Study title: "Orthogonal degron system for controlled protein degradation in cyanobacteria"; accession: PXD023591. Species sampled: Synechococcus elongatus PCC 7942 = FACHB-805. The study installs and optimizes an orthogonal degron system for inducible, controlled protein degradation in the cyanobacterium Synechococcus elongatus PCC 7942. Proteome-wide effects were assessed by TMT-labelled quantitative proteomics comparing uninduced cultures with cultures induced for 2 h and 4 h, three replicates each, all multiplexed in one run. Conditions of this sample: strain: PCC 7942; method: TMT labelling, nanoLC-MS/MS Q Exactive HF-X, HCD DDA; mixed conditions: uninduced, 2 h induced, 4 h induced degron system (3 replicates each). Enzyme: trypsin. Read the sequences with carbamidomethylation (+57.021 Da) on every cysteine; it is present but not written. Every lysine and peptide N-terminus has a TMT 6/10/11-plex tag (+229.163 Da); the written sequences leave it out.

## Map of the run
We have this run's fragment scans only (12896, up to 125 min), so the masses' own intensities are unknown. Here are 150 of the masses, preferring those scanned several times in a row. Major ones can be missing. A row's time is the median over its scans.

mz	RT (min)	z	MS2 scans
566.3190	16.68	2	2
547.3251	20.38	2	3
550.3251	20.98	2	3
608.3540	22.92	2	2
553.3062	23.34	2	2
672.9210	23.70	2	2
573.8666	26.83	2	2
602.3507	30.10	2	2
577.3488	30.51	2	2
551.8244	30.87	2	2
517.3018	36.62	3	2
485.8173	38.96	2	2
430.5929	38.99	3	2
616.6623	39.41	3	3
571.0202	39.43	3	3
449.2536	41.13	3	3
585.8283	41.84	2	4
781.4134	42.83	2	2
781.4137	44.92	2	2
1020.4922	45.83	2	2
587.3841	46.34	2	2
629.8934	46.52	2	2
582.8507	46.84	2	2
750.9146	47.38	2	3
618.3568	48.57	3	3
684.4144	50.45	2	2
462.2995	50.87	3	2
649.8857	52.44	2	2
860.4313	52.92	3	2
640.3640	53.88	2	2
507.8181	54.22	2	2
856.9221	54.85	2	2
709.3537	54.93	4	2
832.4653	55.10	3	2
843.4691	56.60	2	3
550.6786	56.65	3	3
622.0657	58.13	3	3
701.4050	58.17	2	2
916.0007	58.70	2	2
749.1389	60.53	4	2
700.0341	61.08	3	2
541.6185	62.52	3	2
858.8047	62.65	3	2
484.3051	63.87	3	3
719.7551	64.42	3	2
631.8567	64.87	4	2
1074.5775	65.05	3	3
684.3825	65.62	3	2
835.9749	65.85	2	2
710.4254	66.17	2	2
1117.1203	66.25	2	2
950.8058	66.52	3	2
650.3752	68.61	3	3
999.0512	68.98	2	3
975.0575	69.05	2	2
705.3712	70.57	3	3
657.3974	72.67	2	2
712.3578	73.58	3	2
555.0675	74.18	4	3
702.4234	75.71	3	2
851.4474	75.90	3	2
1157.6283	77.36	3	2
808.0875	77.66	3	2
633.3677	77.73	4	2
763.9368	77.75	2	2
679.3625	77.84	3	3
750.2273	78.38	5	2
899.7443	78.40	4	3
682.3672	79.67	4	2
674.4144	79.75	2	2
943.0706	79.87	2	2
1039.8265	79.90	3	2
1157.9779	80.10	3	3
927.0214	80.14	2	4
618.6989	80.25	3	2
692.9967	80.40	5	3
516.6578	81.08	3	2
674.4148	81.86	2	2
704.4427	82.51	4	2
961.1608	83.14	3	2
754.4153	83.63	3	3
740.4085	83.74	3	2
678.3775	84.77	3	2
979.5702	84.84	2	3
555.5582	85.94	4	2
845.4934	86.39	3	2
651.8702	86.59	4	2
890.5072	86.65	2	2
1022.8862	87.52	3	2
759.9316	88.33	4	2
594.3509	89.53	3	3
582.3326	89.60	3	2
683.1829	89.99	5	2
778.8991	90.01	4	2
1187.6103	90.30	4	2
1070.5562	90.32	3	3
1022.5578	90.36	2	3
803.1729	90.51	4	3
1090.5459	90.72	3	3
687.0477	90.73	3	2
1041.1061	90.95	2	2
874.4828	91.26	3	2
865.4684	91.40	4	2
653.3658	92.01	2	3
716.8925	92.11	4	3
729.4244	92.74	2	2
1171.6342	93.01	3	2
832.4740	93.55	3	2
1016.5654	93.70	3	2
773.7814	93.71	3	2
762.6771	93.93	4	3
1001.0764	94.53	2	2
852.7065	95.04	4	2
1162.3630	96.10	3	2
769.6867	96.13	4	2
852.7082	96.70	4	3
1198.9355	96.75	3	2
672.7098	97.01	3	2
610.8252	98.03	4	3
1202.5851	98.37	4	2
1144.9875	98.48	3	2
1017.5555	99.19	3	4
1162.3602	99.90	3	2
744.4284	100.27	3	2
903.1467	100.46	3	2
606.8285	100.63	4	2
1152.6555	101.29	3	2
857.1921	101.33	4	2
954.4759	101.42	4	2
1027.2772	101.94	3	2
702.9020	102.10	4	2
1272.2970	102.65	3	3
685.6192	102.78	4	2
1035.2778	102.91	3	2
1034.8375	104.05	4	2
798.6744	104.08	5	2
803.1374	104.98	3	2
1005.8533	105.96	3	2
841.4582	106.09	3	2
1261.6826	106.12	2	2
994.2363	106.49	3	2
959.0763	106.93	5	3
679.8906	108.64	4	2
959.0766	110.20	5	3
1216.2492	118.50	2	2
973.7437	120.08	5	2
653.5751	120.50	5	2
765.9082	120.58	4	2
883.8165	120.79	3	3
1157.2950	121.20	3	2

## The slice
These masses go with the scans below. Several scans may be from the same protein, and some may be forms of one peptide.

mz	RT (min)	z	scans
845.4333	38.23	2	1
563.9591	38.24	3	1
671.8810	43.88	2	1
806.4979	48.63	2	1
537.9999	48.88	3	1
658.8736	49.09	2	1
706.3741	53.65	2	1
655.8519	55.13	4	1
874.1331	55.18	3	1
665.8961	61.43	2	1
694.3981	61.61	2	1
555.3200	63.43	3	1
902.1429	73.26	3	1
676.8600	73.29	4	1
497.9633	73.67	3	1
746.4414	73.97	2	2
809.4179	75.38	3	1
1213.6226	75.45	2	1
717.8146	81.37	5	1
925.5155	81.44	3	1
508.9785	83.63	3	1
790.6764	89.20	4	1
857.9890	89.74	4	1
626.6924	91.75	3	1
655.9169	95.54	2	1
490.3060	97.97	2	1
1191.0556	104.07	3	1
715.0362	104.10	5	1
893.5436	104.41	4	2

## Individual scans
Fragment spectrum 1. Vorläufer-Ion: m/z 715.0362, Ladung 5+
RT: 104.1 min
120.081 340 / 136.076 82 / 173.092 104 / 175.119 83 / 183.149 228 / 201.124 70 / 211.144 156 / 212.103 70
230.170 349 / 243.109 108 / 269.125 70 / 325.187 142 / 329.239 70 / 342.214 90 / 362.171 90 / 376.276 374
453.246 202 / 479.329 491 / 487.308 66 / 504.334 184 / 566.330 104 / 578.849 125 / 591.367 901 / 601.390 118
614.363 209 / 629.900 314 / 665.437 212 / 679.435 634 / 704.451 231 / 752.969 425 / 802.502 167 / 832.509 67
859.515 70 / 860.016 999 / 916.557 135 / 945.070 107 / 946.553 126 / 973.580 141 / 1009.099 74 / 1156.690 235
Labelled peaks: y1+ (376.276), y2+ (504.334), y3+ (591.367), y4+ (704.451), y5+ (832.509), y6+ (946.553), y8+ (1156.690), y8++ (578.849), b1+ (329.239), b3+ (487.308), b5++ (479.329), b7++ (601.390), b8++ (629.900), b9++ (679.435), b10++ (752.969), b11++ (802.502), b12++ (860.016), b13++ (916.557), b14++ (945.070), b15++ (973.580), b16++ (1009.099), int(AT) (173.092), int(LP-CO) (183.149), int(IS) (201.124), int(LP) (211.144), int(NQ) (243.109), int(PIN) (325.187), int(FVD) (362.171), int(PINQ) (453.246), int(PINQI) (566.330), Imm-F (120.081), intact tag (230.170)
First choice: VTGLKPFGVFVDLGGATALLPINQISQK
How sure: 0.99
Protein: Small ribosomal subunit protein bS1 (rpsA, O33698)

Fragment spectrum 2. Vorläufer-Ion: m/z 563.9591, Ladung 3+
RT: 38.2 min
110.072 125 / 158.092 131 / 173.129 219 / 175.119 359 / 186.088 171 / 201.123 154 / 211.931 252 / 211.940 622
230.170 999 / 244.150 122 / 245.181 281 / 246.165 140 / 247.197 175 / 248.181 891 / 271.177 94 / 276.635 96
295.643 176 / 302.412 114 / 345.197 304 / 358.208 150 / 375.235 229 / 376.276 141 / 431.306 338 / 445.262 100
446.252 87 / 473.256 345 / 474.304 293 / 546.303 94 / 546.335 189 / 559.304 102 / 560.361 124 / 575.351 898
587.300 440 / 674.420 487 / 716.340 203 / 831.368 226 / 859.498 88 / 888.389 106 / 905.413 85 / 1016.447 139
Labelled peaks: y1+ (175.119), y3+ (375.235), y4+ (474.304), y5+ (575.351), y6+ (674.420), y8+ (859.498), b1+ (345.197), b2+ (473.256), b3+ (587.300), b4+ (716.340), b5+ (831.368), b6+ (888.389), b7+ (1016.447), y1-NH3+ (158.092), y2-NH3+ (271.177), y3-NH3+ (358.208), a2+ (445.262), a3+ (559.304), int(VT-CO) (173.129), int(GQ) (186.088), int(VT) (201.123), intact tag (230.170)
First choice: DQNEDGQVTVSLR
How sure: 0.99
Protein: Small ribosomal subunit protein bS1 (rpsA, O33698)

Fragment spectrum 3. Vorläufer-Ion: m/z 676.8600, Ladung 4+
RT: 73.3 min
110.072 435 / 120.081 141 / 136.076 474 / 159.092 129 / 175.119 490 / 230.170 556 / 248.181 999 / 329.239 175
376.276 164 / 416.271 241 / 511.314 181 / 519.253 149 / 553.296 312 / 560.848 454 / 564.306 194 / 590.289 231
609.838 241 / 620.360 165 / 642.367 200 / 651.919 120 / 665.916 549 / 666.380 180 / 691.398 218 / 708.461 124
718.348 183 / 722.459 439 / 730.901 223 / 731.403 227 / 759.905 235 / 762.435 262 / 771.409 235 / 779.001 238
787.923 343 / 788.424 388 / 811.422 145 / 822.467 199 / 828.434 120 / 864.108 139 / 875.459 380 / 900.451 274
Labelled peaks: y1+ (175.119), y5+ (519.253), y6+ (590.289), y7+ (718.348), b1+ (329.239), b5+ (822.467), b8++ (553.296), b9++ (609.838), b10++ (666.380), b11++ (730.901), b12++ (787.923), Imm-H (110.072), intact tag (230.170), b11++ isotope (731.403), b12++ isotope (788.424)
First choice: VLENHPGEILENVAELQASAADR
How sure: 0.99
Protein: Small ribosomal subunit protein bS1 (rpsA, O33698)

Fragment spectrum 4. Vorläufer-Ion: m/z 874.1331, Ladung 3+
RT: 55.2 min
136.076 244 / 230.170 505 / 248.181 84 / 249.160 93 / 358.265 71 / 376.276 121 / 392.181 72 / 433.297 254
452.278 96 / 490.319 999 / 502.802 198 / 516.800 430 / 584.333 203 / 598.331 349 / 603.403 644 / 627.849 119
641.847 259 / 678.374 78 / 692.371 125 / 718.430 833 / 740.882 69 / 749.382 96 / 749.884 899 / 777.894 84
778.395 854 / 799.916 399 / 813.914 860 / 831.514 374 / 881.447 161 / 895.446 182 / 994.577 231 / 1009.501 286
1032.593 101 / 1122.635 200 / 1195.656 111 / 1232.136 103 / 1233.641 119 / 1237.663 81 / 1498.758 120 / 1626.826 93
Labelled peaks: y1+ (376.276), y2+ (433.297), y3+ (490.319), y4+ (603.403), y5+ (718.430), y6+ (831.514), y7+ (994.577), y9+ (1122.635), y10+ (1237.663), b4++ (452.278), b5+ (1032.593), b5++ (516.800), b6+ (1195.656), b6++ (598.331), b7++ (641.847), b8++ (692.371), b9+ (1498.758), b9++ (749.884), b10++ (778.395), b11+ (1626.826), b11++ (813.914), b12++ (895.446), b14++ (1009.501), y1-H2O+ (358.265), b9-H2O++ (740.882), int(YID) (392.181), Imm-Y (136.076), intact tag (230.170)
First choice: GKVCEYSTDGAYIDIGGK
How sure: 0.99
Protein: Small ribosomal subunit protein bS1 (rpsA, O33698)

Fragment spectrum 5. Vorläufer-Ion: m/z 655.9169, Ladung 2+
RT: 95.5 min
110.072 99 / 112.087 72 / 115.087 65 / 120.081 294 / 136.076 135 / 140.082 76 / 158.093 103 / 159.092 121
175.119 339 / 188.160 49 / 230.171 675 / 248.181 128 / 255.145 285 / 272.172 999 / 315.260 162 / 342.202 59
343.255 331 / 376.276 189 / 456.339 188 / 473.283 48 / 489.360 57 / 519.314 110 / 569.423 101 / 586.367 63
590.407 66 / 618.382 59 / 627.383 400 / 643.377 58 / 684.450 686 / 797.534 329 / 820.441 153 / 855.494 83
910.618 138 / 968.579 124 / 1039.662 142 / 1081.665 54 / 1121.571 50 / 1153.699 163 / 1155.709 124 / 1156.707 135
Labelled peaks: y1+ (175.119), y2+ (272.172), y5+ (627.383), y7+ (855.494), y8+ (968.579), b1+ (343.255), b2+ (456.339), b3+ (569.423), b4+ (684.450), b5+ (797.534), b6+ (910.618), b7+ (1039.662), y1-NH3+ (158.093), y2-NH3+ (255.145), a1+ (315.260), int(LLD) (342.202), Imm-R-NH3 (112.087), intact tag (230.171)
First choice: LLLDLLEPR
How sure: 0.99
Protein: Glutamate--cysteine ligase, putative (Synpcc7942_2253, Q31KY6)
Further peaks fit a co-eluting peptide: FAAVSDVSDFLLVAQR (3+), giving y4+ (473.283), b3+ (519.314), y5+ (586.367), b4+ (618.382), b6+ (820.441), b9+ (1121.571)

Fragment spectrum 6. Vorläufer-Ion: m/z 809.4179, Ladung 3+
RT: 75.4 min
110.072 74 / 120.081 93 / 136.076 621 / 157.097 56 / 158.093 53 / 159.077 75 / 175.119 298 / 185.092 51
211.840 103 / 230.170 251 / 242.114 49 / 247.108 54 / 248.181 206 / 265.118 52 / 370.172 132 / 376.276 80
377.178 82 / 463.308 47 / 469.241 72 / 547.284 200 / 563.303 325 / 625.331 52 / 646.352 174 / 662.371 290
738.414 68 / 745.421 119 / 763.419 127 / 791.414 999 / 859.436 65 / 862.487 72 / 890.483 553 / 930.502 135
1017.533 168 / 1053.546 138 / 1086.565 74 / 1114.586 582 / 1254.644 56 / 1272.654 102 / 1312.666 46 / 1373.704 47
Labelled peaks: y1+ (175.119), y3+ (377.178), y5+ (547.284), y6+ (646.352), y7+ (745.421), y9+ (930.502), y10+ (1017.533), y11+ (1114.586), y13+ (1272.654), y14+ (1373.704), b3+ (563.303), b4+ (662.371), b5+ (791.414), b6+ (890.483), b7+ (1053.546), b10+ (1312.666), y1-NH3+ (158.093), y13-H2O+ (1254.644), a5+ (763.419), a6+ (862.487), int(VG) (157.097), int(TG) (159.077), int(PS) (185.092), int(PSG) (242.114), int(YT-H2O) (247.108), int(YT) (265.118), int(PSGQ) (370.172), int(PSGQV) (469.241), Imm-F (120.081), Imm-Y (136.076), intact tag (230.170)
First choice: GFEVEVYTGTPSGQVVGLSDR
How sure: 0.99
Protein: Glutamate--cysteine ligase, putative (Synpcc7942_2253, Q31KY6)

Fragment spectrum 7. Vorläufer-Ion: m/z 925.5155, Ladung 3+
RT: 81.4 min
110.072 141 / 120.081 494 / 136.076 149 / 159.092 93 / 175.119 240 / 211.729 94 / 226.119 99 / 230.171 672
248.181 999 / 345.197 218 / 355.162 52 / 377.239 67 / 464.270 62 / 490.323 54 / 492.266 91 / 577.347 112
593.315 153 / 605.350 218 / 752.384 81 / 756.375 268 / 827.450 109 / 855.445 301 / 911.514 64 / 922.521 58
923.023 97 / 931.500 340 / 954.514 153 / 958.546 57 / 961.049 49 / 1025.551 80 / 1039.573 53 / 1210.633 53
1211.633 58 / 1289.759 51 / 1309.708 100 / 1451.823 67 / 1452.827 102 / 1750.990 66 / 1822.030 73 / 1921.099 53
Labelled peaks: y1+ (175.119), y5+ (577.347), y8+ (931.500), y10+ (1451.823), b1+ (345.197), b2+ (492.266), b3+ (593.315), b4+ (756.375), b5+ (855.445), b6+ (954.514), b7+ (1025.551), b9+ (1210.633), b12++ (922.521), a5+ (827.450), int(PQ) (226.119), int(PQE) (355.162), Imm-F (120.081), Imm-Y (136.076), intact tag (230.171), b12++ isotope (923.023), b9+ isotope (1211.633), y10+ isotope (1452.827)
First choice: DFTYVVAGQIYKPQELAAFR
How sure: 0.99
Protein: Exoribonuclease II (Synpcc7942_1124, Q31P65)

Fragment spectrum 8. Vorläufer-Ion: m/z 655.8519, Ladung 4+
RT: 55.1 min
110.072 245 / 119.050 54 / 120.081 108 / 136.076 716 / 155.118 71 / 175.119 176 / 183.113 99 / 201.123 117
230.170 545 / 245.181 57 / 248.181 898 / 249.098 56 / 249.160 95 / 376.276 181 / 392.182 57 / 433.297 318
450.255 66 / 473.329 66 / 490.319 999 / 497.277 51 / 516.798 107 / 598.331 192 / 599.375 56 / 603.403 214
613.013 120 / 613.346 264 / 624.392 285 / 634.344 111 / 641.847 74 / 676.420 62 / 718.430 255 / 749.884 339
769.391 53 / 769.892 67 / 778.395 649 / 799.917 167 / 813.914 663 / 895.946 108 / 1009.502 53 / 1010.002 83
The same neutral mass as scan 4, at another charge and at about the same time. Recurring here: that scan's b10++, b11++, b14++, y1+, y2+, y3+, y4+ and y5+.
Labelled peaks: y1+ (376.276), y2+ (433.297), y3+ (490.319), y4+ (603.403), y5+ (718.430), b5++ (516.798), b6++ (598.331), b7++ (641.847), b9++ (749.884), b10++ (778.395), b11++ (813.914), b14++ (1009.502), b10-H2O++ (769.391), int(YID) (392.182), Imm-Y (136.076), intact tag (230.170), b10-H2O++ isotope (769.892), b14++ isotope (1010.002)
First choice: GKVCEYSTDGAYIDIGGK
How sure: 0.99
Protein: Small ribosomal subunit protein bS1 (rpsA, O33698)

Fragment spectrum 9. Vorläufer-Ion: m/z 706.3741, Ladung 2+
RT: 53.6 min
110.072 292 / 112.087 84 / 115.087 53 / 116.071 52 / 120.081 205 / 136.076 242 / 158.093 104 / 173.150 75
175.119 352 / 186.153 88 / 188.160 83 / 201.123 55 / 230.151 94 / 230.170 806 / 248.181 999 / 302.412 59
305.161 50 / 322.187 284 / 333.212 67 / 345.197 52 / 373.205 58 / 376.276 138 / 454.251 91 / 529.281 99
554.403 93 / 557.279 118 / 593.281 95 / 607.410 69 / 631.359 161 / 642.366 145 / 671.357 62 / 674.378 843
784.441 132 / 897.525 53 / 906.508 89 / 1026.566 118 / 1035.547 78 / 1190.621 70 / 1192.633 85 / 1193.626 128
Labelled peaks: y1+ (175.119), y2+ (322.187), y8+ (906.508), y9+ (1035.547), y1-NH3+ (158.093), y2-NH3+ (305.161), b5-CH4SO+ (671.357), b6-CH4SO+ (784.441), b7-CH4SO+ (897.525), b8-CH4SO+ (1026.566), precursor-CH4SO++ (674.378), Imm-R-NH3 (112.087), Imm-F (120.081), intact tag (230.170)
First choice: M[Oxidation]EAGTLIEFR
How sure: 0.90
Protein: Exoribonuclease II (Synpcc7942_1124, Q31P65)

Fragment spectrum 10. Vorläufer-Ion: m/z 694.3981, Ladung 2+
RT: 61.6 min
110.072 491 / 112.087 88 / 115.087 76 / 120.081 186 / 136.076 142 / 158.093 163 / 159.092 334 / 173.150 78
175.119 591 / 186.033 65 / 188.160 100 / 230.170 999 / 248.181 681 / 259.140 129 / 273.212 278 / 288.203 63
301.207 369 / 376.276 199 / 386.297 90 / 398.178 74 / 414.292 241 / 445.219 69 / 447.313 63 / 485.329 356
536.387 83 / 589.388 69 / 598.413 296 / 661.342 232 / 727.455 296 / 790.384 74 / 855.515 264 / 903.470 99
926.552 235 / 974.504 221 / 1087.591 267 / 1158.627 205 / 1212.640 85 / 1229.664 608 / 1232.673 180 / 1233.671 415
Labelled peaks: y1+ (175.119), y5+ (661.342), y6+ (790.384), y7+ (903.470), y8+ (974.504), y9+ (1087.591), b1+ (301.207), b2+ (414.292), b3+ (485.329), b4+ (598.413), b5+ (727.455), b6+ (855.515), b7+ (926.552), y1-NH3+ (158.093), y2-NH3+ (259.140), y3-NH3+ (445.219), a1+ (273.212), a2+ (386.297), Imm-R-NH3 (112.087), Imm-W (159.092), intact tag (230.170)
First choice: ALALEQAWTR
How sure: 0.99
Protein: Small ribosomal subunit protein bS1 (rpsA, O33698)

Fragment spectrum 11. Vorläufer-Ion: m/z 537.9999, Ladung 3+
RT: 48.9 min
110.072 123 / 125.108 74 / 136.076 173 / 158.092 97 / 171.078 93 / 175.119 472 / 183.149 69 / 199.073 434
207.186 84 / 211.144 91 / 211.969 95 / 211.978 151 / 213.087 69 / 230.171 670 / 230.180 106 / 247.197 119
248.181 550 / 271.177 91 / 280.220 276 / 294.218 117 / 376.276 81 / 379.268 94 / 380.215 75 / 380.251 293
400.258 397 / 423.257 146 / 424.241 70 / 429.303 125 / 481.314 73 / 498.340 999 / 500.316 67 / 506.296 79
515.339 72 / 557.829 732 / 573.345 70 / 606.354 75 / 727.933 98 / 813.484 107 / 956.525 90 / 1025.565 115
Labelled peaks: y1+ (175.119), y4+ (498.340), y7+ (813.484), y9+ (1025.565), b1++ (294.218), b3++ (400.258), b5++ (500.316), b6++ (557.829), b7++ (606.354), y1-NH3+ (158.092), y2-NH3+ (271.177), y4-NH3+ (481.314), int(PI-CO) (183.149), int(PI) (211.144), int(PD) (213.087), intact tag (230.171)
First choice: KPDLSDPILR
How sure: 0.99
Protein: Cytochrome b6-f complex subunit 4 (petD, Q54710)

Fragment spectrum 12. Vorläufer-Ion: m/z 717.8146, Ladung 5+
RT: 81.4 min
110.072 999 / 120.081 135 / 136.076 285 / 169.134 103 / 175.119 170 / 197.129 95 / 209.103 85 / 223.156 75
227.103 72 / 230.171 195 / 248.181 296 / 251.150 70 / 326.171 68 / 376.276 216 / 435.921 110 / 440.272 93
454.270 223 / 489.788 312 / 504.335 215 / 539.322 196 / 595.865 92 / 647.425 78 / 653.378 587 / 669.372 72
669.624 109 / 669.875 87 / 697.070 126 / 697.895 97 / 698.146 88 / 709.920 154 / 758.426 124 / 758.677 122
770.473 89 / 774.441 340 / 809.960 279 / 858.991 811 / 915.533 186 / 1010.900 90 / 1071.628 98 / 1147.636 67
Labelled peaks: y1+ (175.119), y5+ (647.425), y9+ (1147.636), y12++ (858.991), y13++ (915.533), b5+ (770.473), b6++ (454.270), b7++ (489.788), b8++ (539.322), b9++ (595.865), b10++ (653.378), b10+++ (435.921), b11++ (709.920), b12++ (774.441), b13++ (809.960), int(HA) (209.103), int(LH-CO) (223.156), int(LH) (251.150), Imm-H (110.072), Imm-F (120.081), intact tag (230.171)
First choice: REAALHAVLDLEAHLPKDEELEFLVIR
How sure: 0.99
Protein: Small ribosomal subunit protein bS1 (rpsA, O33698)

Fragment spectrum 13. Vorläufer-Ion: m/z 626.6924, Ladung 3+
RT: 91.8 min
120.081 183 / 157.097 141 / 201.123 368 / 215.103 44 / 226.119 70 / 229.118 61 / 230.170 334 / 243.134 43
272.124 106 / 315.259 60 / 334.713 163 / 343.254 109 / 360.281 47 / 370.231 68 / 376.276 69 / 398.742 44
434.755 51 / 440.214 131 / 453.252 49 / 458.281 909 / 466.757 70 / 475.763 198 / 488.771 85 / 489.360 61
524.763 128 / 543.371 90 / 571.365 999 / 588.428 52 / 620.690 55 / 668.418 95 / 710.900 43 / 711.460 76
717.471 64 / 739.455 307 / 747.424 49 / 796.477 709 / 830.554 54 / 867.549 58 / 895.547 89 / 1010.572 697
Labelled peaks: nothing assigned
First choice: no confident match

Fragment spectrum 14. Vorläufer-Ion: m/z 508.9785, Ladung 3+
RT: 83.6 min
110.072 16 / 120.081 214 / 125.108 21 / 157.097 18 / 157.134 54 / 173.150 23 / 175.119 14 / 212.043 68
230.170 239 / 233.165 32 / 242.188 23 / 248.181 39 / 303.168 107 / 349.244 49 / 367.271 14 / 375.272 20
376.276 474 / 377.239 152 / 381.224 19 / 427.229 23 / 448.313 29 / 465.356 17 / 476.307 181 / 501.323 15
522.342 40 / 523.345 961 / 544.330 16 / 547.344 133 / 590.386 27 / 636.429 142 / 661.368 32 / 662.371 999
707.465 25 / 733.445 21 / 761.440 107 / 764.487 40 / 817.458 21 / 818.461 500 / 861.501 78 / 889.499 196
Labelled peaks: y1+ (376.276), y2+ (523.345), y3+ (636.429), y4+ (707.465), y5+ (764.487), b1+ (377.239), b2+ (476.307), b3+ (547.344), b4+ (662.371), b5+ (761.440), b6+ (818.461), b7+ (889.499), a1+ (349.244), a2+ (448.313), a5+ (733.445), a7+ (861.501), int(VG) (157.097), Imm-F (120.081), intact tag (230.170)
First choice: FVADVGAIFK
How sure: 0.99
Protein: Small ribosomal subunit protein bS1 (rpsA, O33698)

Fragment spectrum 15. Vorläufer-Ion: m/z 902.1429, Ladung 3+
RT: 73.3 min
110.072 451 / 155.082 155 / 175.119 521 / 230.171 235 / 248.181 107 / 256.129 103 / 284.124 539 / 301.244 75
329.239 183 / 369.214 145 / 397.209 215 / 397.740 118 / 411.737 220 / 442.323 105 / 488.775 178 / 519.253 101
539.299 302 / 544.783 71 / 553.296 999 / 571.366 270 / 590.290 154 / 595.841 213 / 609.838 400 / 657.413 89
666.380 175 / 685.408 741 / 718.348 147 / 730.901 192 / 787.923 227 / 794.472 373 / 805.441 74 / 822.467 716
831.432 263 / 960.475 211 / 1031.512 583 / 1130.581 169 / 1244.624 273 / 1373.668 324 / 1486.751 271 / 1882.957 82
Same neutral mass as scan 3, at another charge and at about the same time. The peaks in common include scan 3's b9++, b10++, b11++, b12++, y1+, y5+, y6+ and y7+.
Labelled peaks: y1+ (175.119), y5+ (519.253), y6+ (590.290), y7+ (718.348), y8+ (831.432), y9+ (960.475), y10+ (1031.512), y11+ (1130.581), y12+ (1244.624), y13+ (1373.668), y14+ (1486.751), y18+ (1882.957), b1+ (329.239), b2+ (442.323), b3+ (571.366), b4+ (685.408), b5+ (822.467), b5++ (411.737), b7++ (488.775), b8++ (553.296), b9++ (609.838), b10++ (666.380), b11++ (730.901), b12++ (787.923), b5-NH3+ (805.441), b8-NH3++ (544.783), a1+ (301.244), a4+ (657.413), a5+ (794.472), int(PG) (155.082), int(PGE) (284.124), int(PGEI) (397.209), Imm-H (110.072), intact tag (230.171)
First choice: VLENHPGEILENVAELQASAADR
How sure: 0.99
Protein: Small ribosomal subunit protein bS1 (rpsA, O33698)

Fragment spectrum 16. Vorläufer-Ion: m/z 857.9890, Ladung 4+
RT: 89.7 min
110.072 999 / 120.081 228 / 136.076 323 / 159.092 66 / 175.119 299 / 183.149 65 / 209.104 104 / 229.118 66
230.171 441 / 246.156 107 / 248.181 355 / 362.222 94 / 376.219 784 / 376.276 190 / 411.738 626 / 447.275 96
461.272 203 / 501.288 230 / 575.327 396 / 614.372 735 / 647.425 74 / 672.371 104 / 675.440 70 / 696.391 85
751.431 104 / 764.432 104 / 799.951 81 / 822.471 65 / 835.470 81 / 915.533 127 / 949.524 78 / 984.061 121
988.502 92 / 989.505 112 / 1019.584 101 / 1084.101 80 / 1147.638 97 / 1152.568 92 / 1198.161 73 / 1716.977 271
Compared with scan 12, the neutral mass is about 156.11 Da lighter. Recurring here: that scan's y1+, y5+, y9+ and y13++. Shifted by that mass, divided by the ion's charge: that scan's b5+ to 614.372 (b4+ here), b6++ to 376.219 (b5++ here), b7++ to 411.738 (b6++ here), b8++ to 461.272 (b7++ here), b10++ to 575.327 (b9++ here).
Labelled peaks: y1+ (175.119), y5+ (647.425), y9+ (1147.638), y12+ (1716.977), y13++ (915.533), y14++ (984.061), y15++ (1019.584), y16++ (1084.101), y18++ (1198.161), b3+ (501.288), b4+ (614.372), b5+ (751.431), b5++ (376.219), b6+ (822.471), b6++ (411.738), b7++ (461.272), b9++ (575.327), b11++ (696.391), int(HA) (209.104), int(LD) (229.118), Imm-H (110.072), Imm-F (120.081), intact tag (230.171)
First choice: EAALHAVLDLEAHLPKDEELEFLVIR
How sure: 0.99
Protein: Small ribosomal subunit protein bS1 (rpsA, O33698)

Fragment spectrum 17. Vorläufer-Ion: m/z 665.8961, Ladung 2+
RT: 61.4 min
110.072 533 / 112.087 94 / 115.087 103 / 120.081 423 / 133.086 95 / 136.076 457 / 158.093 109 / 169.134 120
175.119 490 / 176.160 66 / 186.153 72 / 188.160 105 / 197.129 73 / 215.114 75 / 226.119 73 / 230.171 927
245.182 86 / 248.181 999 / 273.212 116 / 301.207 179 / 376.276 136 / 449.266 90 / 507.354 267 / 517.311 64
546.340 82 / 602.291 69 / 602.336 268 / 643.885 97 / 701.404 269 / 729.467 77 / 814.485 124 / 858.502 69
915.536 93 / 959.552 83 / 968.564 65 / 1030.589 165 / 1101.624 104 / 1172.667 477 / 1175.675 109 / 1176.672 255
Labelled peaks: y1+ (175.119), y5+ (517.311), y7+ (729.467), y8+ (858.502), y9+ (959.552), y10+ (1030.589), b1+ (301.207), b4+ (602.336), b5+ (701.404), b6+ (814.485), b7+ (915.536), y1-NH3+ (158.093), y2-NH3+ (215.114), b8-H2O+ (968.564), a1+ (273.212), Imm-R-NH3 (112.087), intact tag (230.171)
First choice: AATEVLTALGR
How sure: 0.99
Protein: Exoribonuclease II (Synpcc7942_1124, Q31P65)

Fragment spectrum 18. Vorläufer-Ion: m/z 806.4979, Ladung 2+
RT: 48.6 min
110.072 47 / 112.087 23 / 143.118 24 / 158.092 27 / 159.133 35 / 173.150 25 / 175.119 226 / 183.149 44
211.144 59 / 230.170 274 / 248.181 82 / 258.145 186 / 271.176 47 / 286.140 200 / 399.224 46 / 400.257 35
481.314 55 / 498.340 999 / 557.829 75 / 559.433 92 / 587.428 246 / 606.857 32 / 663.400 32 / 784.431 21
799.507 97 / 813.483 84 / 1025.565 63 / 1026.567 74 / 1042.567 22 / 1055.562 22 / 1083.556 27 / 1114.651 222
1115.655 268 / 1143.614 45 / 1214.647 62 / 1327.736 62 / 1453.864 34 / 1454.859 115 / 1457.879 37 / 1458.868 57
Same neutral mass as scan 11, in a different charge state and at about the same time. Shared peaks include that scan's b6++, y1+, y4+, y7+ and y9+.
Labelled peaks: y1+ (175.119), y4+ (498.340), y7+ (813.483), y9+ (1025.565), b1+ (587.428), b3+ (799.507), b6+ (1114.651), b6++ (557.829), y1-NH3+ (158.092), y2-NH3+ (271.176), y4-NH3+ (481.314), a1+ (559.433), int(PI-CO) (183.149), int(PI) (211.144), Imm-R-NH3 (112.087), intact tag (230.170), y9+ isotope (1026.567), b6+ isotope (1115.655)
First choice: KPDLSDPILR
How sure: 0.90
Protein: Cytochrome b6-f complex subunit 4 (petD, Q54710)

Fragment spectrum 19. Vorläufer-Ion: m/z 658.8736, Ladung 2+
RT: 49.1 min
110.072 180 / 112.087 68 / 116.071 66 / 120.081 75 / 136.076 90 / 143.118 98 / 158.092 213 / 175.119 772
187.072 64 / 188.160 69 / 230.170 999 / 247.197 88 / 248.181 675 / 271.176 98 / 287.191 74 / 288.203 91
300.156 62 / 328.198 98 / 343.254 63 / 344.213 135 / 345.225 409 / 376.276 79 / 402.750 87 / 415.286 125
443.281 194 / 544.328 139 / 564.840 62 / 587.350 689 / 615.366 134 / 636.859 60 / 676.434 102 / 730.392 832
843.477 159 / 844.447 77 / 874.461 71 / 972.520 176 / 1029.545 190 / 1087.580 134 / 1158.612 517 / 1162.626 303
Labelled peaks: y1+ (175.119), y2+ (288.203), y3+ (345.225), y5+ (587.350), y8+ (874.461), b1+ (287.191), b2+ (344.213), b3+ (443.281), b4+ (544.328), b5+ (615.366), b6+ (730.392), b7+ (843.477), b8+ (972.520), b9+ (1029.545), y1-NH3+ (158.092), y2-NH3+ (271.176), y3-NH3+ (328.198), a3+ (415.286), int(AD) (187.072), int(ADL) (300.156), Imm-R-NH3 (112.087), intact tag (230.170)
First choice: GGVTADLEGLR
How sure: 0.99
Protein: Small ribosomal subunit protein bS1 (rpsA, O33698)

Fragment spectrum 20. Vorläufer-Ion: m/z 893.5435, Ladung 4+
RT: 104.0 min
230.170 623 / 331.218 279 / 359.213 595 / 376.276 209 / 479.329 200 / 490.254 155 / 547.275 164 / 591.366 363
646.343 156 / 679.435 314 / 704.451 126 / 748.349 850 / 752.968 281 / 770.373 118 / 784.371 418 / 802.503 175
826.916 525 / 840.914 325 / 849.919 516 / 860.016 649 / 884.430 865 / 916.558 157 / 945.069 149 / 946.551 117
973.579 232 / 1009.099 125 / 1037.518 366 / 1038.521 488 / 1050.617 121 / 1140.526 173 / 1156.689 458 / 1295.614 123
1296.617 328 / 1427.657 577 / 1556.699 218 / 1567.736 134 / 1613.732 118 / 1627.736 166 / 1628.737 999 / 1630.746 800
Same neutral mass as scan 1, in a different charge state and at about the same time. Recurring here: scan 1's b14++, b15++, b16++, y1+, y3+, y4+, y6+ and y8+.
Labelled peaks: y1+ (376.276), y3+ (591.366), y4+ (704.451), y6+ (946.551), y8+ (1156.689), b5++ (479.329), b9++ (679.435), b10++ (752.968), b11++ (802.503), b12++ (860.016), b13++ (916.558), b14++ (945.069), b15++ (973.579), b16++ (1009.099), b17-H2O++ (1050.617), intact tag (230.170)
First choice: VTGLKPFGVFVDLGGATALLPINQISQK
How sure: 0.99
Protein: Small ribosomal subunit protein bS1 (rpsA, O33698)

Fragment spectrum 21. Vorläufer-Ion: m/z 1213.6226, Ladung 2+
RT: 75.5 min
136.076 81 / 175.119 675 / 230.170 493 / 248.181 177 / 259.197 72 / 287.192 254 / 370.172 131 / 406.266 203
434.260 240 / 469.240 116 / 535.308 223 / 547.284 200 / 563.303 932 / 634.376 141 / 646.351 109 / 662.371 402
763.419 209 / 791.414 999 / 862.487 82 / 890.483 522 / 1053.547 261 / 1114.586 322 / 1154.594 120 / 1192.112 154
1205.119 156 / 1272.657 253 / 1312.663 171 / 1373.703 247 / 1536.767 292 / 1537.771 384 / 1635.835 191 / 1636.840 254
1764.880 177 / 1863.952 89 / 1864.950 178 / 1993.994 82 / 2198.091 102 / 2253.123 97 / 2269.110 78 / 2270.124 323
Same neutral mass as scan 6, in a different charge state and at about the same time. Recurring here: that scan's b7+, b10+, y1+, y5+, y6+, y11+, y13+ and y14+.
Labelled peaks: y1+ (175.119), y5+ (547.284), y6+ (646.351), y11+ (1114.586), y13+ (1272.657), y14+ (1373.703), y15+ (1536.767), y16+ (1635.835), y17+ (1764.880), y18+ (1863.952), b1+ (287.192), b2+ (434.260), b3+ (563.303), b4+ (662.371), b5+ (791.414), b6+ (890.483), b7+ (1053.547), b8+ (1154.594), b10+ (1312.663), a1+ (259.197), a2+ (406.266), a3+ (535.308), a4+ (634.376), a5+ (763.419), a6+ (862.487), precursor-NH3++ (1205.119), int(PSGQ) (370.172), int(PSGQV) (469.240), Imm-Y (136.076), intact tag (230.170), y15+ isotope (1537.771), y16+ isotope (1636.840), y18+ isotope (1864.950)
First choice: GFEVEVYTGTPSGQVVGLSDR
How sure: 0.99
Protein: Glutamate--cysteine ligase, putative (Synpcc7942_2253, Q31KY6)

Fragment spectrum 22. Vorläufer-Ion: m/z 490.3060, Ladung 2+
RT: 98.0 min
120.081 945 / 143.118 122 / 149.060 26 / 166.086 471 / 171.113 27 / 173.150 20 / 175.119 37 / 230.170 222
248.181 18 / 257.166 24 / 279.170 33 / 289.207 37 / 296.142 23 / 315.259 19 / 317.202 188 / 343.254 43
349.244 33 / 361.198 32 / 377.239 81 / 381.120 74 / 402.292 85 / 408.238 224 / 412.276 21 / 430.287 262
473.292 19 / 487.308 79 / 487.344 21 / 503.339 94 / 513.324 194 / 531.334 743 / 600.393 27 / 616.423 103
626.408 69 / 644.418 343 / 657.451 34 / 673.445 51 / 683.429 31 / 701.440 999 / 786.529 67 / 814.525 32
Labelled peaks: y1+ (166.086), y2+ (279.170), b1+ (317.202), b2+ (430.287), b3+ (531.334), b4+ (644.418), b5+ (701.440), b6+ (814.525), b2-H2O+ (412.276), b3-H2O+ (513.324), b4-H2O+ (626.408), b5-H2O+ (683.429), a1+ (289.207), a2+ (402.292), a3+ (503.339), a4+ (616.423), a5+ (673.445), a6+ (786.529), int(LG-CO) (143.118), int(LG) (171.113), Imm-F (120.081), intact tag (230.170)
First choice: SLTLGLF
How sure: 0.99
Protein: Cytochrome b6-f complex subunit 4 (petD, Q54710)

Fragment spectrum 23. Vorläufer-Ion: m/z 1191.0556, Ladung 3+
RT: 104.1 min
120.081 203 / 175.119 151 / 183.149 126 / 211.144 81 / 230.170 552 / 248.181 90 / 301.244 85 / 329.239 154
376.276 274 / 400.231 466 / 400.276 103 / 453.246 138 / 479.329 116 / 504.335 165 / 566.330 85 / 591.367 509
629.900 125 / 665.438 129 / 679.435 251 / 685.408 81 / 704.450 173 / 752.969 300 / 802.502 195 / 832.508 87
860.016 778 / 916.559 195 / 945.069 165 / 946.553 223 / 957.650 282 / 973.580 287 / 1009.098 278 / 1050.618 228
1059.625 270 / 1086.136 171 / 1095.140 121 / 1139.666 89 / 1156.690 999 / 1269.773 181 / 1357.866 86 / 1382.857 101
Same neutral mass as scan 20, in a different charge state and at about the same time. The peaks in common include scan 20's b14++, b15++, b16++, y1+, y3+, y4+, y6+ and y8+.
Labelled peaks: y1+ (376.276), y2+ (504.335), y3+ (591.367), y4+ (704.450), y5+ (832.508), y6+ (946.553), y8+ (1156.690), y9+ (1269.773), y10+ (1382.857), b1+ (329.239), b5+ (957.650), b5++ (479.329), b8++ (629.900), b9+ (1357.866), b9++ (679.435), b10++ (752.969), b11++ (802.502), b12++ (860.016), b13++ (916.559), b14++ (945.069), b15++ (973.580), b16++ (1009.098), b18++ (1095.140), y8-NH3+ (1139.666), b17-H2O++ (1050.618), b18-H2O++ (1086.136), a1+ (301.244), int(LP-CO) (183.149), int(LP) (211.144), int(PINQ) (453.246), int(PINQI) (566.330), Imm-F (120.081), intact tag (230.170)
First choice: VTGLKPFGVFVDLGGATALLPINQISQK
How sure: 0.99
Protein: Small ribosomal subunit protein bS1 (rpsA, O33698)

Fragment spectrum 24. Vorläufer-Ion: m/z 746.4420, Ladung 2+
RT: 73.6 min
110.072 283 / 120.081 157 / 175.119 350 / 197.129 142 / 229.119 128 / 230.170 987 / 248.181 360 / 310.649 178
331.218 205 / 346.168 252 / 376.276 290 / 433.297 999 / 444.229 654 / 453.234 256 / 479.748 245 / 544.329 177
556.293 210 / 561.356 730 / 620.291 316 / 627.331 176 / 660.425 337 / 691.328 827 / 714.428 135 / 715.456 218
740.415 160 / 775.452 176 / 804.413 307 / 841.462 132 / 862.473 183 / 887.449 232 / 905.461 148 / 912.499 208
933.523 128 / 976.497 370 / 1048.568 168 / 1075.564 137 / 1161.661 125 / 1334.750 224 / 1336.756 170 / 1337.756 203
Labelled peaks: y1+ (175.119), y10+ (1161.661), b1+ (331.218), b5+ (715.456), Imm-F (120.081), intact tag (230.170)
First choice: TLTVAFLEVNR
How sure: 0.90
Protein: Small ribosomal subunit protein bS1 (rpsA, O33698)

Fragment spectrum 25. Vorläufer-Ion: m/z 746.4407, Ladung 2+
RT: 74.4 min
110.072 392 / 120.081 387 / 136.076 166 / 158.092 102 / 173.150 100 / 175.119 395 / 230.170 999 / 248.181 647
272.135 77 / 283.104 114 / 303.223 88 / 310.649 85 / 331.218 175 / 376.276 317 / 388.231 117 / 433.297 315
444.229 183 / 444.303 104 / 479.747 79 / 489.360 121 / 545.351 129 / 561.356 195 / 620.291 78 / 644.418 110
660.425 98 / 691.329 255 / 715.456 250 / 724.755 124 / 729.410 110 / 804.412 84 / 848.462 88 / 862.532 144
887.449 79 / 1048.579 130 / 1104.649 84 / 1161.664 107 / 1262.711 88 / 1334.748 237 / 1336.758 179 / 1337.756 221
The same precursor as scan 24. Recurring here: scan 24's b1+, b5+, y1+ and y10+.
Labelled peaks: y1+ (175.119), y3+ (388.231), y7+ (848.462), y9+ (1048.579), y10+ (1161.664), b1+ (331.218), b2+ (444.303), b3+ (545.351), b4+ (644.418), b5+ (715.456), b6+ (862.532), b8+ (1104.649), y1-NH3+ (158.092), y2-NH3+ (272.135), a1+ (303.223), Imm-F (120.081), intact tag (230.170)
First choice: TLTVAFLEVNR
How sure: 0.99
Protein: Small ribosomal subunit protein bS1 (rpsA, O33698)

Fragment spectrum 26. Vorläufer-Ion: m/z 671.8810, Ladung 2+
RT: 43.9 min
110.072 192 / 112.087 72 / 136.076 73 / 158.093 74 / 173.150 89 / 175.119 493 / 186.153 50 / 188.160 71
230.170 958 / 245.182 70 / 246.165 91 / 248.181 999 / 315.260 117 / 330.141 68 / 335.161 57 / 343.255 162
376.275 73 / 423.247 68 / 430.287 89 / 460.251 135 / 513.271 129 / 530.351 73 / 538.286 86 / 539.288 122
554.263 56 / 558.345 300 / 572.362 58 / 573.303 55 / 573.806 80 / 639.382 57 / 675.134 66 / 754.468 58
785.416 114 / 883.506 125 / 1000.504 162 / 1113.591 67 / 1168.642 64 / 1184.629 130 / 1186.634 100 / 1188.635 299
Labelled peaks: y1+ (175.119), y4+ (460.251), y7+ (785.416), y9+ (1000.504), b1+ (343.255), b2+ (430.287), b3+ (558.345), b5+ (754.468), b6+ (883.506), b9+ (1168.642), y1-NH3+ (158.093), y3-NH3+ (330.141), a1+ (315.260), a3+ (530.351), Imm-R-NH3 (112.087), intact tag (230.170)
First choice: LSQPVELGDR
How sure: 0.99
Protein: Exoribonuclease II (Synpcc7942_1124, Q31P65)

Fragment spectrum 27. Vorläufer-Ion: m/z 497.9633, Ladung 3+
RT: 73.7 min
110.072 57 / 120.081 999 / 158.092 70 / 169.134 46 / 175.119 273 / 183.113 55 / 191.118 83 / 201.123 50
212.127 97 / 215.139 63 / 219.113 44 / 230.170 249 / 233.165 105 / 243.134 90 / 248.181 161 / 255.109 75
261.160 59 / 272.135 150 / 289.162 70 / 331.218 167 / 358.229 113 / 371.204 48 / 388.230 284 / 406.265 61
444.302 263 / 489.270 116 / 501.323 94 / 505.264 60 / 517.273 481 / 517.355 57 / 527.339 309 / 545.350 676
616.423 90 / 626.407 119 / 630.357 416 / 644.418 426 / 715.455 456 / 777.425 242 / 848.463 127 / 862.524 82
The same neutral mass as scan 25, at another charge. The peaks in common include that scan's b2+, b3+, b4+, b5+, b6+, y1+, y3+ and y7+.
Labelled peaks: y1+ (175.119), y2+ (289.162), y3+ (388.230), y4+ (517.273), y5+ (630.357), y6+ (777.425), y7+ (848.463), b1+ (331.218), b2+ (444.302), b3+ (545.350), b4+ (644.418), b5+ (715.455), b6+ (862.524), y1-NH3+ (158.092), y2-NH3+ (272.135), y3-NH3+ (371.204), b3-H2O+ (527.339), b4-H2O+ (626.407), a3+ (517.355), a4+ (616.423), int(TV-H2O) (183.113), int(AF-CO) (191.118), int(TV) (201.123), int(LT) (215.139), int(AF) (219.113), int(FL-CO) (233.165), int(LE) (243.134), int(FL) (261.160), int(FLEV) (489.270), Imm-F (120.081), intact tag (230.170)
First choice: TLTVAFLEVNR
How sure: 0.99
Protein: Small ribosomal subunit protein bS1 (rpsA, O33698)

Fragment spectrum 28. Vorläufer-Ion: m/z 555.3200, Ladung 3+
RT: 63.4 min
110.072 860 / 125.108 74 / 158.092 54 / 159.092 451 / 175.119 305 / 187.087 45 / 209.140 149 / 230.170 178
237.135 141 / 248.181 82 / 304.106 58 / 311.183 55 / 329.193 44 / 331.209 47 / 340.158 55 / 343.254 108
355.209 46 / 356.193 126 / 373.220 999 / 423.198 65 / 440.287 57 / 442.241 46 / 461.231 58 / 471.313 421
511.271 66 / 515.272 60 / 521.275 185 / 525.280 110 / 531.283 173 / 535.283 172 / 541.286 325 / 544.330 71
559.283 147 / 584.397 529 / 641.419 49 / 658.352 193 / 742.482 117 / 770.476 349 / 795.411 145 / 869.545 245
Labelled peaks: y1+ (175.119), y3+ (373.220), y5+ (559.283), y6+ (658.352), y7+ (795.411), b1+ (343.254), b2+ (471.313), b3+ (584.397), b4+ (770.476), b5+ (869.545), y1-NH3+ (158.092), y3-H2O+ (355.209), y3-NH3+ (356.193), b7-H2O++ (544.330), a4+ (742.482), int(VH-CO) (209.140), int(VH) (237.135), int(HVAD) (423.198), Imm-H (110.072), Imm-W (159.092), intact tag (230.170)
First choice: LQLWVHVADPTR
How sure: 0.99
Protein: Exoribonuclease II (Synpcc7942_1124, Q31P65)

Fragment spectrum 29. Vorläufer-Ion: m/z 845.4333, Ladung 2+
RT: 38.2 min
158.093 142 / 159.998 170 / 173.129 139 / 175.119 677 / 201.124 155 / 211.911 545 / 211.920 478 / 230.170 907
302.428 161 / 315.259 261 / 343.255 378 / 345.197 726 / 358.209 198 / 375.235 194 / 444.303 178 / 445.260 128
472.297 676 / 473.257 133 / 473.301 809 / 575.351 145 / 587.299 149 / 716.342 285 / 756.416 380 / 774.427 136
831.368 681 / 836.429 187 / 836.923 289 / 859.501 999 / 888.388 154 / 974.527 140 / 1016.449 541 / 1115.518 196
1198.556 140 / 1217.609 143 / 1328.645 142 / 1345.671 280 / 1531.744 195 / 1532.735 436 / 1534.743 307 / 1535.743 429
The same neutral mass as scan 2, at another charge and at about the same time. Shared peaks include that scan's b4+, b5+, b6+, b7+, y1+, y3+, y5+ and y8+.
Labelled peaks: y1+ (175.119), y3+ (375.235), y5+ (575.351), y8+ (859.501), y9+ (974.527), y11+ (1217.609), y12+ (1345.671), b1+ (345.197), b2+ (473.257), b3+ (587.299), b4+ (716.342), b5+ (831.368), b6+ (888.388), b7+ (1016.449), b8+ (1115.518), y1-NH3+ (158.093), y3-NH3+ (358.209), y12-NH3+ (1328.645), b9-H2O+ (1198.556), a2+ (445.260), precursor-H2O++ (836.429), precursor-NH3++ (836.923), int(VT-CO) (173.129), int(VT) (201.124), intact tag (230.170)
First choice: DQNEDGQVTVSLR
How sure: 0.99
Protein: Small ribosomal subunit protein bS1 (rpsA, O33698)

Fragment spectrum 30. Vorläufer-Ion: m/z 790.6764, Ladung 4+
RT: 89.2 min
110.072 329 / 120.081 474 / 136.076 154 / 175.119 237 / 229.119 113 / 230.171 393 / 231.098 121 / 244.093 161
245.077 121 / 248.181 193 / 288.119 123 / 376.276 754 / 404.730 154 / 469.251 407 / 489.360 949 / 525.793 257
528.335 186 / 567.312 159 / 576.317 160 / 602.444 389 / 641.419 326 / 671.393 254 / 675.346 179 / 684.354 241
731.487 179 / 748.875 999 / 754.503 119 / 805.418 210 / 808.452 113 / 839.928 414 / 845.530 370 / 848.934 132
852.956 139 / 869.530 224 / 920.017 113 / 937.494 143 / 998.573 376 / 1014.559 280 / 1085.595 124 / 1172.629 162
Labelled peaks: y1+ (175.119), y12-H2O++ (808.452), Imm-F (120.081), intact tag (230.171)
First choice: PNSPDQFQVRQQKVELGSIFNNR
How sure: 0.25
Not ruled out: ALVAEM[Oxidation]M[Oxidation]ILAGEVAGHYGATNGLPLPFR (0.15)

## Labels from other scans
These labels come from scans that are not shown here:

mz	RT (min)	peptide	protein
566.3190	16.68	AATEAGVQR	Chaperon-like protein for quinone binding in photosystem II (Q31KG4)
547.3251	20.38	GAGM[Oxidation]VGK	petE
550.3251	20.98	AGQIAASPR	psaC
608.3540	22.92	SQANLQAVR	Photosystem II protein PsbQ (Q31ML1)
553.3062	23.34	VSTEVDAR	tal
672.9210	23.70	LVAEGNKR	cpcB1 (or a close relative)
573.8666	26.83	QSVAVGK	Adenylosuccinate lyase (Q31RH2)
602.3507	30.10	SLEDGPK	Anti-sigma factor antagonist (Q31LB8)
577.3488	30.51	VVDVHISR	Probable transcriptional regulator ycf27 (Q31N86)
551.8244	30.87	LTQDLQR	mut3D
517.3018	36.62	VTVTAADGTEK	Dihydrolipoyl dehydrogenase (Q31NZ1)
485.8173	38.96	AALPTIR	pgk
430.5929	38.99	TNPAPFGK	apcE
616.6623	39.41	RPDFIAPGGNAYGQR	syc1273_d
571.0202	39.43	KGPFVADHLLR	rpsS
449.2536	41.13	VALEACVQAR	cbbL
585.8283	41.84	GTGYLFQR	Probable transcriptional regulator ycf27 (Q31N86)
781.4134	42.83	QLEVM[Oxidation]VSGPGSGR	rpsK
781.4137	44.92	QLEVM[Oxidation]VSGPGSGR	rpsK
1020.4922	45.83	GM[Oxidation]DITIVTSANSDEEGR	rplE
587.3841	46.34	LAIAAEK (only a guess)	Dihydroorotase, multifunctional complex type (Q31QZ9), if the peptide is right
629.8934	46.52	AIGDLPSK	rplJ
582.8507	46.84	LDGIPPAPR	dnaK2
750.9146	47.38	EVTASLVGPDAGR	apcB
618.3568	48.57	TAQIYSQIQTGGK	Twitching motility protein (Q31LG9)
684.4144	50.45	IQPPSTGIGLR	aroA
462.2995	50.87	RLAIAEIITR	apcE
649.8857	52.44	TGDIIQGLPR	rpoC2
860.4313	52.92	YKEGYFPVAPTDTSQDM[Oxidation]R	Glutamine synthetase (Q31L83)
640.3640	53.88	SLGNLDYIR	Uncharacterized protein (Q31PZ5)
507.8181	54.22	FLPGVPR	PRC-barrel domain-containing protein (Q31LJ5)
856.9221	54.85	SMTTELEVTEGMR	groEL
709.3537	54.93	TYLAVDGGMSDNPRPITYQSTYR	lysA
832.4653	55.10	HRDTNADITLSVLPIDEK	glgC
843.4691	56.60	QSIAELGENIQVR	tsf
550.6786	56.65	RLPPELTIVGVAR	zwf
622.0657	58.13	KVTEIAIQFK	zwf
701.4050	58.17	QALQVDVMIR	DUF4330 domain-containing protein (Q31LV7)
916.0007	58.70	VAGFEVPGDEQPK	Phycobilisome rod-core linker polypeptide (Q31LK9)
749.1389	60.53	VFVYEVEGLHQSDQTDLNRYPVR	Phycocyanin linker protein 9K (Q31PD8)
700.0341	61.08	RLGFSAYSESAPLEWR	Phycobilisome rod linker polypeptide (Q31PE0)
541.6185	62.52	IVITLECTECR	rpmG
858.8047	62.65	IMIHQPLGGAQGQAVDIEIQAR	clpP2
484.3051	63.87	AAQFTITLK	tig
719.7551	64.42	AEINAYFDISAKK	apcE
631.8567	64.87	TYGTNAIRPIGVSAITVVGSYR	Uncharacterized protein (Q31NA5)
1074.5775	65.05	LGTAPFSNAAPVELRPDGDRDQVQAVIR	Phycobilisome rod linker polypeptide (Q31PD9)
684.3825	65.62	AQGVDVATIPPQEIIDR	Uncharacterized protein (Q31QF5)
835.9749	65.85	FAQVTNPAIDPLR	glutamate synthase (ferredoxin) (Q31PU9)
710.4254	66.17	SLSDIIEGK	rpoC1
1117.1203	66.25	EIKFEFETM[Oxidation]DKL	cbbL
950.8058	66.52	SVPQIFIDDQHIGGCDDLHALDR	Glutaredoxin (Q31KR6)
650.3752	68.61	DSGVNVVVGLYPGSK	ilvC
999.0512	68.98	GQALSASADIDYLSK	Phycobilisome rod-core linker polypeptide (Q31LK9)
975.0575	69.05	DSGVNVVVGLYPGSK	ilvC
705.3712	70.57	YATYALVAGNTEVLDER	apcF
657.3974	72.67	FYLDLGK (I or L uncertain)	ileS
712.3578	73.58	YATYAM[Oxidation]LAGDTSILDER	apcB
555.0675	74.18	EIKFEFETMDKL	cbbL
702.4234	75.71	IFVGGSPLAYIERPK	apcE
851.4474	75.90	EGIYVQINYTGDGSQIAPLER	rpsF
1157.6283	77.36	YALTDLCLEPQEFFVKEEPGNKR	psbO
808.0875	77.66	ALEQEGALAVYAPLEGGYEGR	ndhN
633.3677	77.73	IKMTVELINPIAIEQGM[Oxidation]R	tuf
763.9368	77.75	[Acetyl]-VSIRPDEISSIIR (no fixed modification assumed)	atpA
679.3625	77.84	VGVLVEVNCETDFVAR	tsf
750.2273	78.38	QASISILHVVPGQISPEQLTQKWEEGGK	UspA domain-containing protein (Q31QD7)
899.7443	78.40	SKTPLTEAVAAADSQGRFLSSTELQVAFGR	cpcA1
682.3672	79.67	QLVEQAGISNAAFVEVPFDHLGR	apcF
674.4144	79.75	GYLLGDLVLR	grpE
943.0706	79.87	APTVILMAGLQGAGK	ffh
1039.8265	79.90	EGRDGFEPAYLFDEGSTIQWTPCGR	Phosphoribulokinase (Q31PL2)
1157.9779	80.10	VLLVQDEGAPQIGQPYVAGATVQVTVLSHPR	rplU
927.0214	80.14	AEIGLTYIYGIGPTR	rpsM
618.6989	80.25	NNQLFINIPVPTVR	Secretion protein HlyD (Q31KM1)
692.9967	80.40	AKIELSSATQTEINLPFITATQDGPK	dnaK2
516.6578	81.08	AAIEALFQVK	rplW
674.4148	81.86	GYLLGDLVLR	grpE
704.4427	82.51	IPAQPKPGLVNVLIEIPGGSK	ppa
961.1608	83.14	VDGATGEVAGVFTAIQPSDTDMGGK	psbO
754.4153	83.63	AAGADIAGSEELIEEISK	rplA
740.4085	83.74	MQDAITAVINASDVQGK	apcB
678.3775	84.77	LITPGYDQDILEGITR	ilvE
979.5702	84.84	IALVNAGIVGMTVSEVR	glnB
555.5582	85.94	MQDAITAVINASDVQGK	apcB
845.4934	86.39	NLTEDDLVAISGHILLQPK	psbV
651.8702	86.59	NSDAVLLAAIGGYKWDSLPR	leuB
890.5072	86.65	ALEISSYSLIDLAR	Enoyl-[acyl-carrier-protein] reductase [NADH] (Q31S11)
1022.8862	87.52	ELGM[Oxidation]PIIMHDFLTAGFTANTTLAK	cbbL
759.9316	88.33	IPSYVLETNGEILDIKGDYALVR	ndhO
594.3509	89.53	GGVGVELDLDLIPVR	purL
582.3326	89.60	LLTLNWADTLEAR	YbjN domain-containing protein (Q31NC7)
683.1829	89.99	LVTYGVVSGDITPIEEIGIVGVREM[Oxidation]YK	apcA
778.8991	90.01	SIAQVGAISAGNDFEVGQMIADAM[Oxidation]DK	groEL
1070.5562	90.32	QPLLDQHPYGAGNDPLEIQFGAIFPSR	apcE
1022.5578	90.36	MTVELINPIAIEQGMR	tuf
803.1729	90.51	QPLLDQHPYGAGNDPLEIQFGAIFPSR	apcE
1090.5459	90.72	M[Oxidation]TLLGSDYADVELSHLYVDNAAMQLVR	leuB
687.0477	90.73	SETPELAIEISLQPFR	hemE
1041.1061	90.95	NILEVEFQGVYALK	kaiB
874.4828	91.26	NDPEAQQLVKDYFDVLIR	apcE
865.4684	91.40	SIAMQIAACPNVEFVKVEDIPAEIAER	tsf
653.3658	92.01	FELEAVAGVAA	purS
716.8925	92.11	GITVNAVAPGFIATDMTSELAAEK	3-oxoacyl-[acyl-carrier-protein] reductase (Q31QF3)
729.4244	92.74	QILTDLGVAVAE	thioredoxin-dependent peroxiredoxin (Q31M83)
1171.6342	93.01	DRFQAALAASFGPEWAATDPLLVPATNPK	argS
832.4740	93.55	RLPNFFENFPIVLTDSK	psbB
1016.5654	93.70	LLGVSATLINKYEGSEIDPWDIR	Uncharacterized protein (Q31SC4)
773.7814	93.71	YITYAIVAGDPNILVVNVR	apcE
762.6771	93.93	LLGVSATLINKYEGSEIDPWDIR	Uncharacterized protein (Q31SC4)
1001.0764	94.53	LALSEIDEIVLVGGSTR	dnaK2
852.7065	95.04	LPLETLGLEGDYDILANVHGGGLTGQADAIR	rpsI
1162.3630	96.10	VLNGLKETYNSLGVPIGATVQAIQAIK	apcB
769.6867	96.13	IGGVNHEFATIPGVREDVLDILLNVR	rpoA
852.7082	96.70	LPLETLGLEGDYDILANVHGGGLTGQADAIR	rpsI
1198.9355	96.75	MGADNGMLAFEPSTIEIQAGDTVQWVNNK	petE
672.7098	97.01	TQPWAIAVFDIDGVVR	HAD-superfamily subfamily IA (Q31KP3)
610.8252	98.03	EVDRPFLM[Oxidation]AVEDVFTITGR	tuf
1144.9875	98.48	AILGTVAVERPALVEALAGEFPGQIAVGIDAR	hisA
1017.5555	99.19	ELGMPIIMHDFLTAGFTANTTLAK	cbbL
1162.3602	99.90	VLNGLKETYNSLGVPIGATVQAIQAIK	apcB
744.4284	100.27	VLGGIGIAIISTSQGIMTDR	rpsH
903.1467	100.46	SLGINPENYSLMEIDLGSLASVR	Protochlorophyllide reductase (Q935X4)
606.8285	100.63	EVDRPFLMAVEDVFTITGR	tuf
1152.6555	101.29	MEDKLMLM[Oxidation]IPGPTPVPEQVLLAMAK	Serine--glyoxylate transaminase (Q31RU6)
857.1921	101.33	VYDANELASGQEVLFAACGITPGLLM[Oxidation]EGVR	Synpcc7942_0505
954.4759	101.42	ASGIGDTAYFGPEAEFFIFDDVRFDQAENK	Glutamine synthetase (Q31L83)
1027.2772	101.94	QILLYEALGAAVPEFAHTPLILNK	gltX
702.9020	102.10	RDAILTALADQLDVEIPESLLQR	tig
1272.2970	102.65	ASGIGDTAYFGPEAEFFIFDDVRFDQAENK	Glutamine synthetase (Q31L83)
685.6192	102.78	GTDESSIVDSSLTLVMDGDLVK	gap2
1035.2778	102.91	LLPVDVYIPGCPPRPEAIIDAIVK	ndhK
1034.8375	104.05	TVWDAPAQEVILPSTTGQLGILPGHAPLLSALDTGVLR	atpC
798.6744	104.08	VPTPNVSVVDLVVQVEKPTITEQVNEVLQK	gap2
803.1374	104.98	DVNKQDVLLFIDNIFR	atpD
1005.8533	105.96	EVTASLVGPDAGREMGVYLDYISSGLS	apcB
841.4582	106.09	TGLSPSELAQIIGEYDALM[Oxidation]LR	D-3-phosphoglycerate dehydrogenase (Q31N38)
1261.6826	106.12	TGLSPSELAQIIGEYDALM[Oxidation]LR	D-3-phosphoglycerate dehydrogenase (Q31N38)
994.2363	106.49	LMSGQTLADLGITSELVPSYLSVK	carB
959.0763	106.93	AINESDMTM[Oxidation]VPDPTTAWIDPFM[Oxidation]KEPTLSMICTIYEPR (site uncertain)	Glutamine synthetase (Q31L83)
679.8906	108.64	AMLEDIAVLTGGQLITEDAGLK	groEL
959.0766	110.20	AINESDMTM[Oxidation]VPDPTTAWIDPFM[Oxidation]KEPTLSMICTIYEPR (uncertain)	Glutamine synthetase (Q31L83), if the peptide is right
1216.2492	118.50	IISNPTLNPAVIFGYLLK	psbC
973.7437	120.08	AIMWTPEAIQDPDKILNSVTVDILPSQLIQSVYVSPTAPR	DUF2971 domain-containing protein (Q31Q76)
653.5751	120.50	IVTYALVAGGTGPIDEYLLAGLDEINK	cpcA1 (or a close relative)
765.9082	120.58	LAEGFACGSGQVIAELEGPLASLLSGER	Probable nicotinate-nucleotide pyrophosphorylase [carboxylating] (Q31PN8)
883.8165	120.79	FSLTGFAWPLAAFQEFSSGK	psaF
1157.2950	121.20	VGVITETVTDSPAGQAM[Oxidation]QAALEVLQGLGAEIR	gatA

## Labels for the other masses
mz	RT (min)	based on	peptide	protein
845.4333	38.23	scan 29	DQNEDGQVTVSLR	rpsA
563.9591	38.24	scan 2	DQNEDGQVTVSLR	rpsA
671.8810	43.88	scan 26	LSQPVELGDR	Exoribonuclease II (Q31P65)
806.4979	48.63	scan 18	KPDLSDPILR	petD
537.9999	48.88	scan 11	KPDLSDPILR	petD
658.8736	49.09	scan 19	GGVTADLEGLR	rpsA
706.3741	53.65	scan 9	M[Oxidation]EAGTLIEFR	Exoribonuclease II (Q31P65)
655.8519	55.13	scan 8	GKVCEYSTDGAYIDIGGK	rpsA
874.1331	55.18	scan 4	GKVCEYSTDGAYIDIGGK	rpsA
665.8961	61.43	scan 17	AATEVLTALGR	Exoribonuclease II (Q31P65)
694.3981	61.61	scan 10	ALALEQAWTR	rpsA
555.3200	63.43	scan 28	LQLWVHVADPTR	Exoribonuclease II (Q31P65)
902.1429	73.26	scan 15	VLENHPGEILENVAELQASAADR	rpsA
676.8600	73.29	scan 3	VLENHPGEILENVAELQASAADR	rpsA
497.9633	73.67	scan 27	TLTVAFLEVNR	rpsA
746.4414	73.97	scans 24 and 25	TLTVAFLEVNR	rpsA
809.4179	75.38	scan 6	GFEVEVYTGTPSGQVVGLSDR	Glutamate--cysteine ligase, putative (Q31KY6)
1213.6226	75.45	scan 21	GFEVEVYTGTPSGQVVGLSDR	Glutamate--cysteine ligase, putative (Q31KY6)
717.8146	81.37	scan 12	REAALHAVLDLEAHLPKDEELEFLVIR	rpsA
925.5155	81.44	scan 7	DFTYVVAGQIYKPQELAAFR	Exoribonuclease II (Q31P65)
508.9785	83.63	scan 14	FVADVGAIFK	rpsA
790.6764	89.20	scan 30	PNSPDQFQVRQQKVELGSIFNNR (only a guess)	-
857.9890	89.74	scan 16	EAALHAVLDLEAHLPKDEELEFLVIR	rpsA
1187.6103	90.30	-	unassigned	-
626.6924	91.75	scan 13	unassigned	-
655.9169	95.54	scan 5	LLLDLLEPR	Glutamate--cysteine ligase, putative (Q31KY6)
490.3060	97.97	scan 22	SLTLGLF	petD
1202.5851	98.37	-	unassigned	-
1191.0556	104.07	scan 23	VTGLKPFGVFVDLGGATALLPINQISQK	rpsA
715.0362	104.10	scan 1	VTGLKPFGVFVDLGGATALLPINQISQK	rpsA
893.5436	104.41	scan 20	VTGLKPFGVFVDLGGATALLPINQISQK	rpsA

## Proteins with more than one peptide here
- Scans 1, 2, 3, 4, 8, 10, 12, 14, 15, 16, 19, 20, 23, 24, 25, 27 and 29: 10 peptides of Small ribosomal subunit protein bS1 (rpsA, O33698). These scans cover residues 33-50, 58-107, 128-138, 159-169, 200-237 and 262-284 of its 295 residues.
- Scans 5, 6 and 21: 2 peptides of Glutamate--cysteine ligase, putative (Synpcc7942_2253, Q31KY6). These scans cover residues 12-32 and 62-70 of its 384 residues.
- Scans 7, 9, 17, 26 and 28: 5 peptides of Exoribonuclease II (Synpcc7942_1124, Q31P65). These scans cover residues 1-10, 45-64, 198-208, 297-308 and 634-643 of its 670 residues.
- Scans 11, 18 and 22: 2 peptides of Cytochrome b6-f complex subunit 4 (petD, Q54710). These scans cover residues 6-15 and 154-160 of its 160 residues.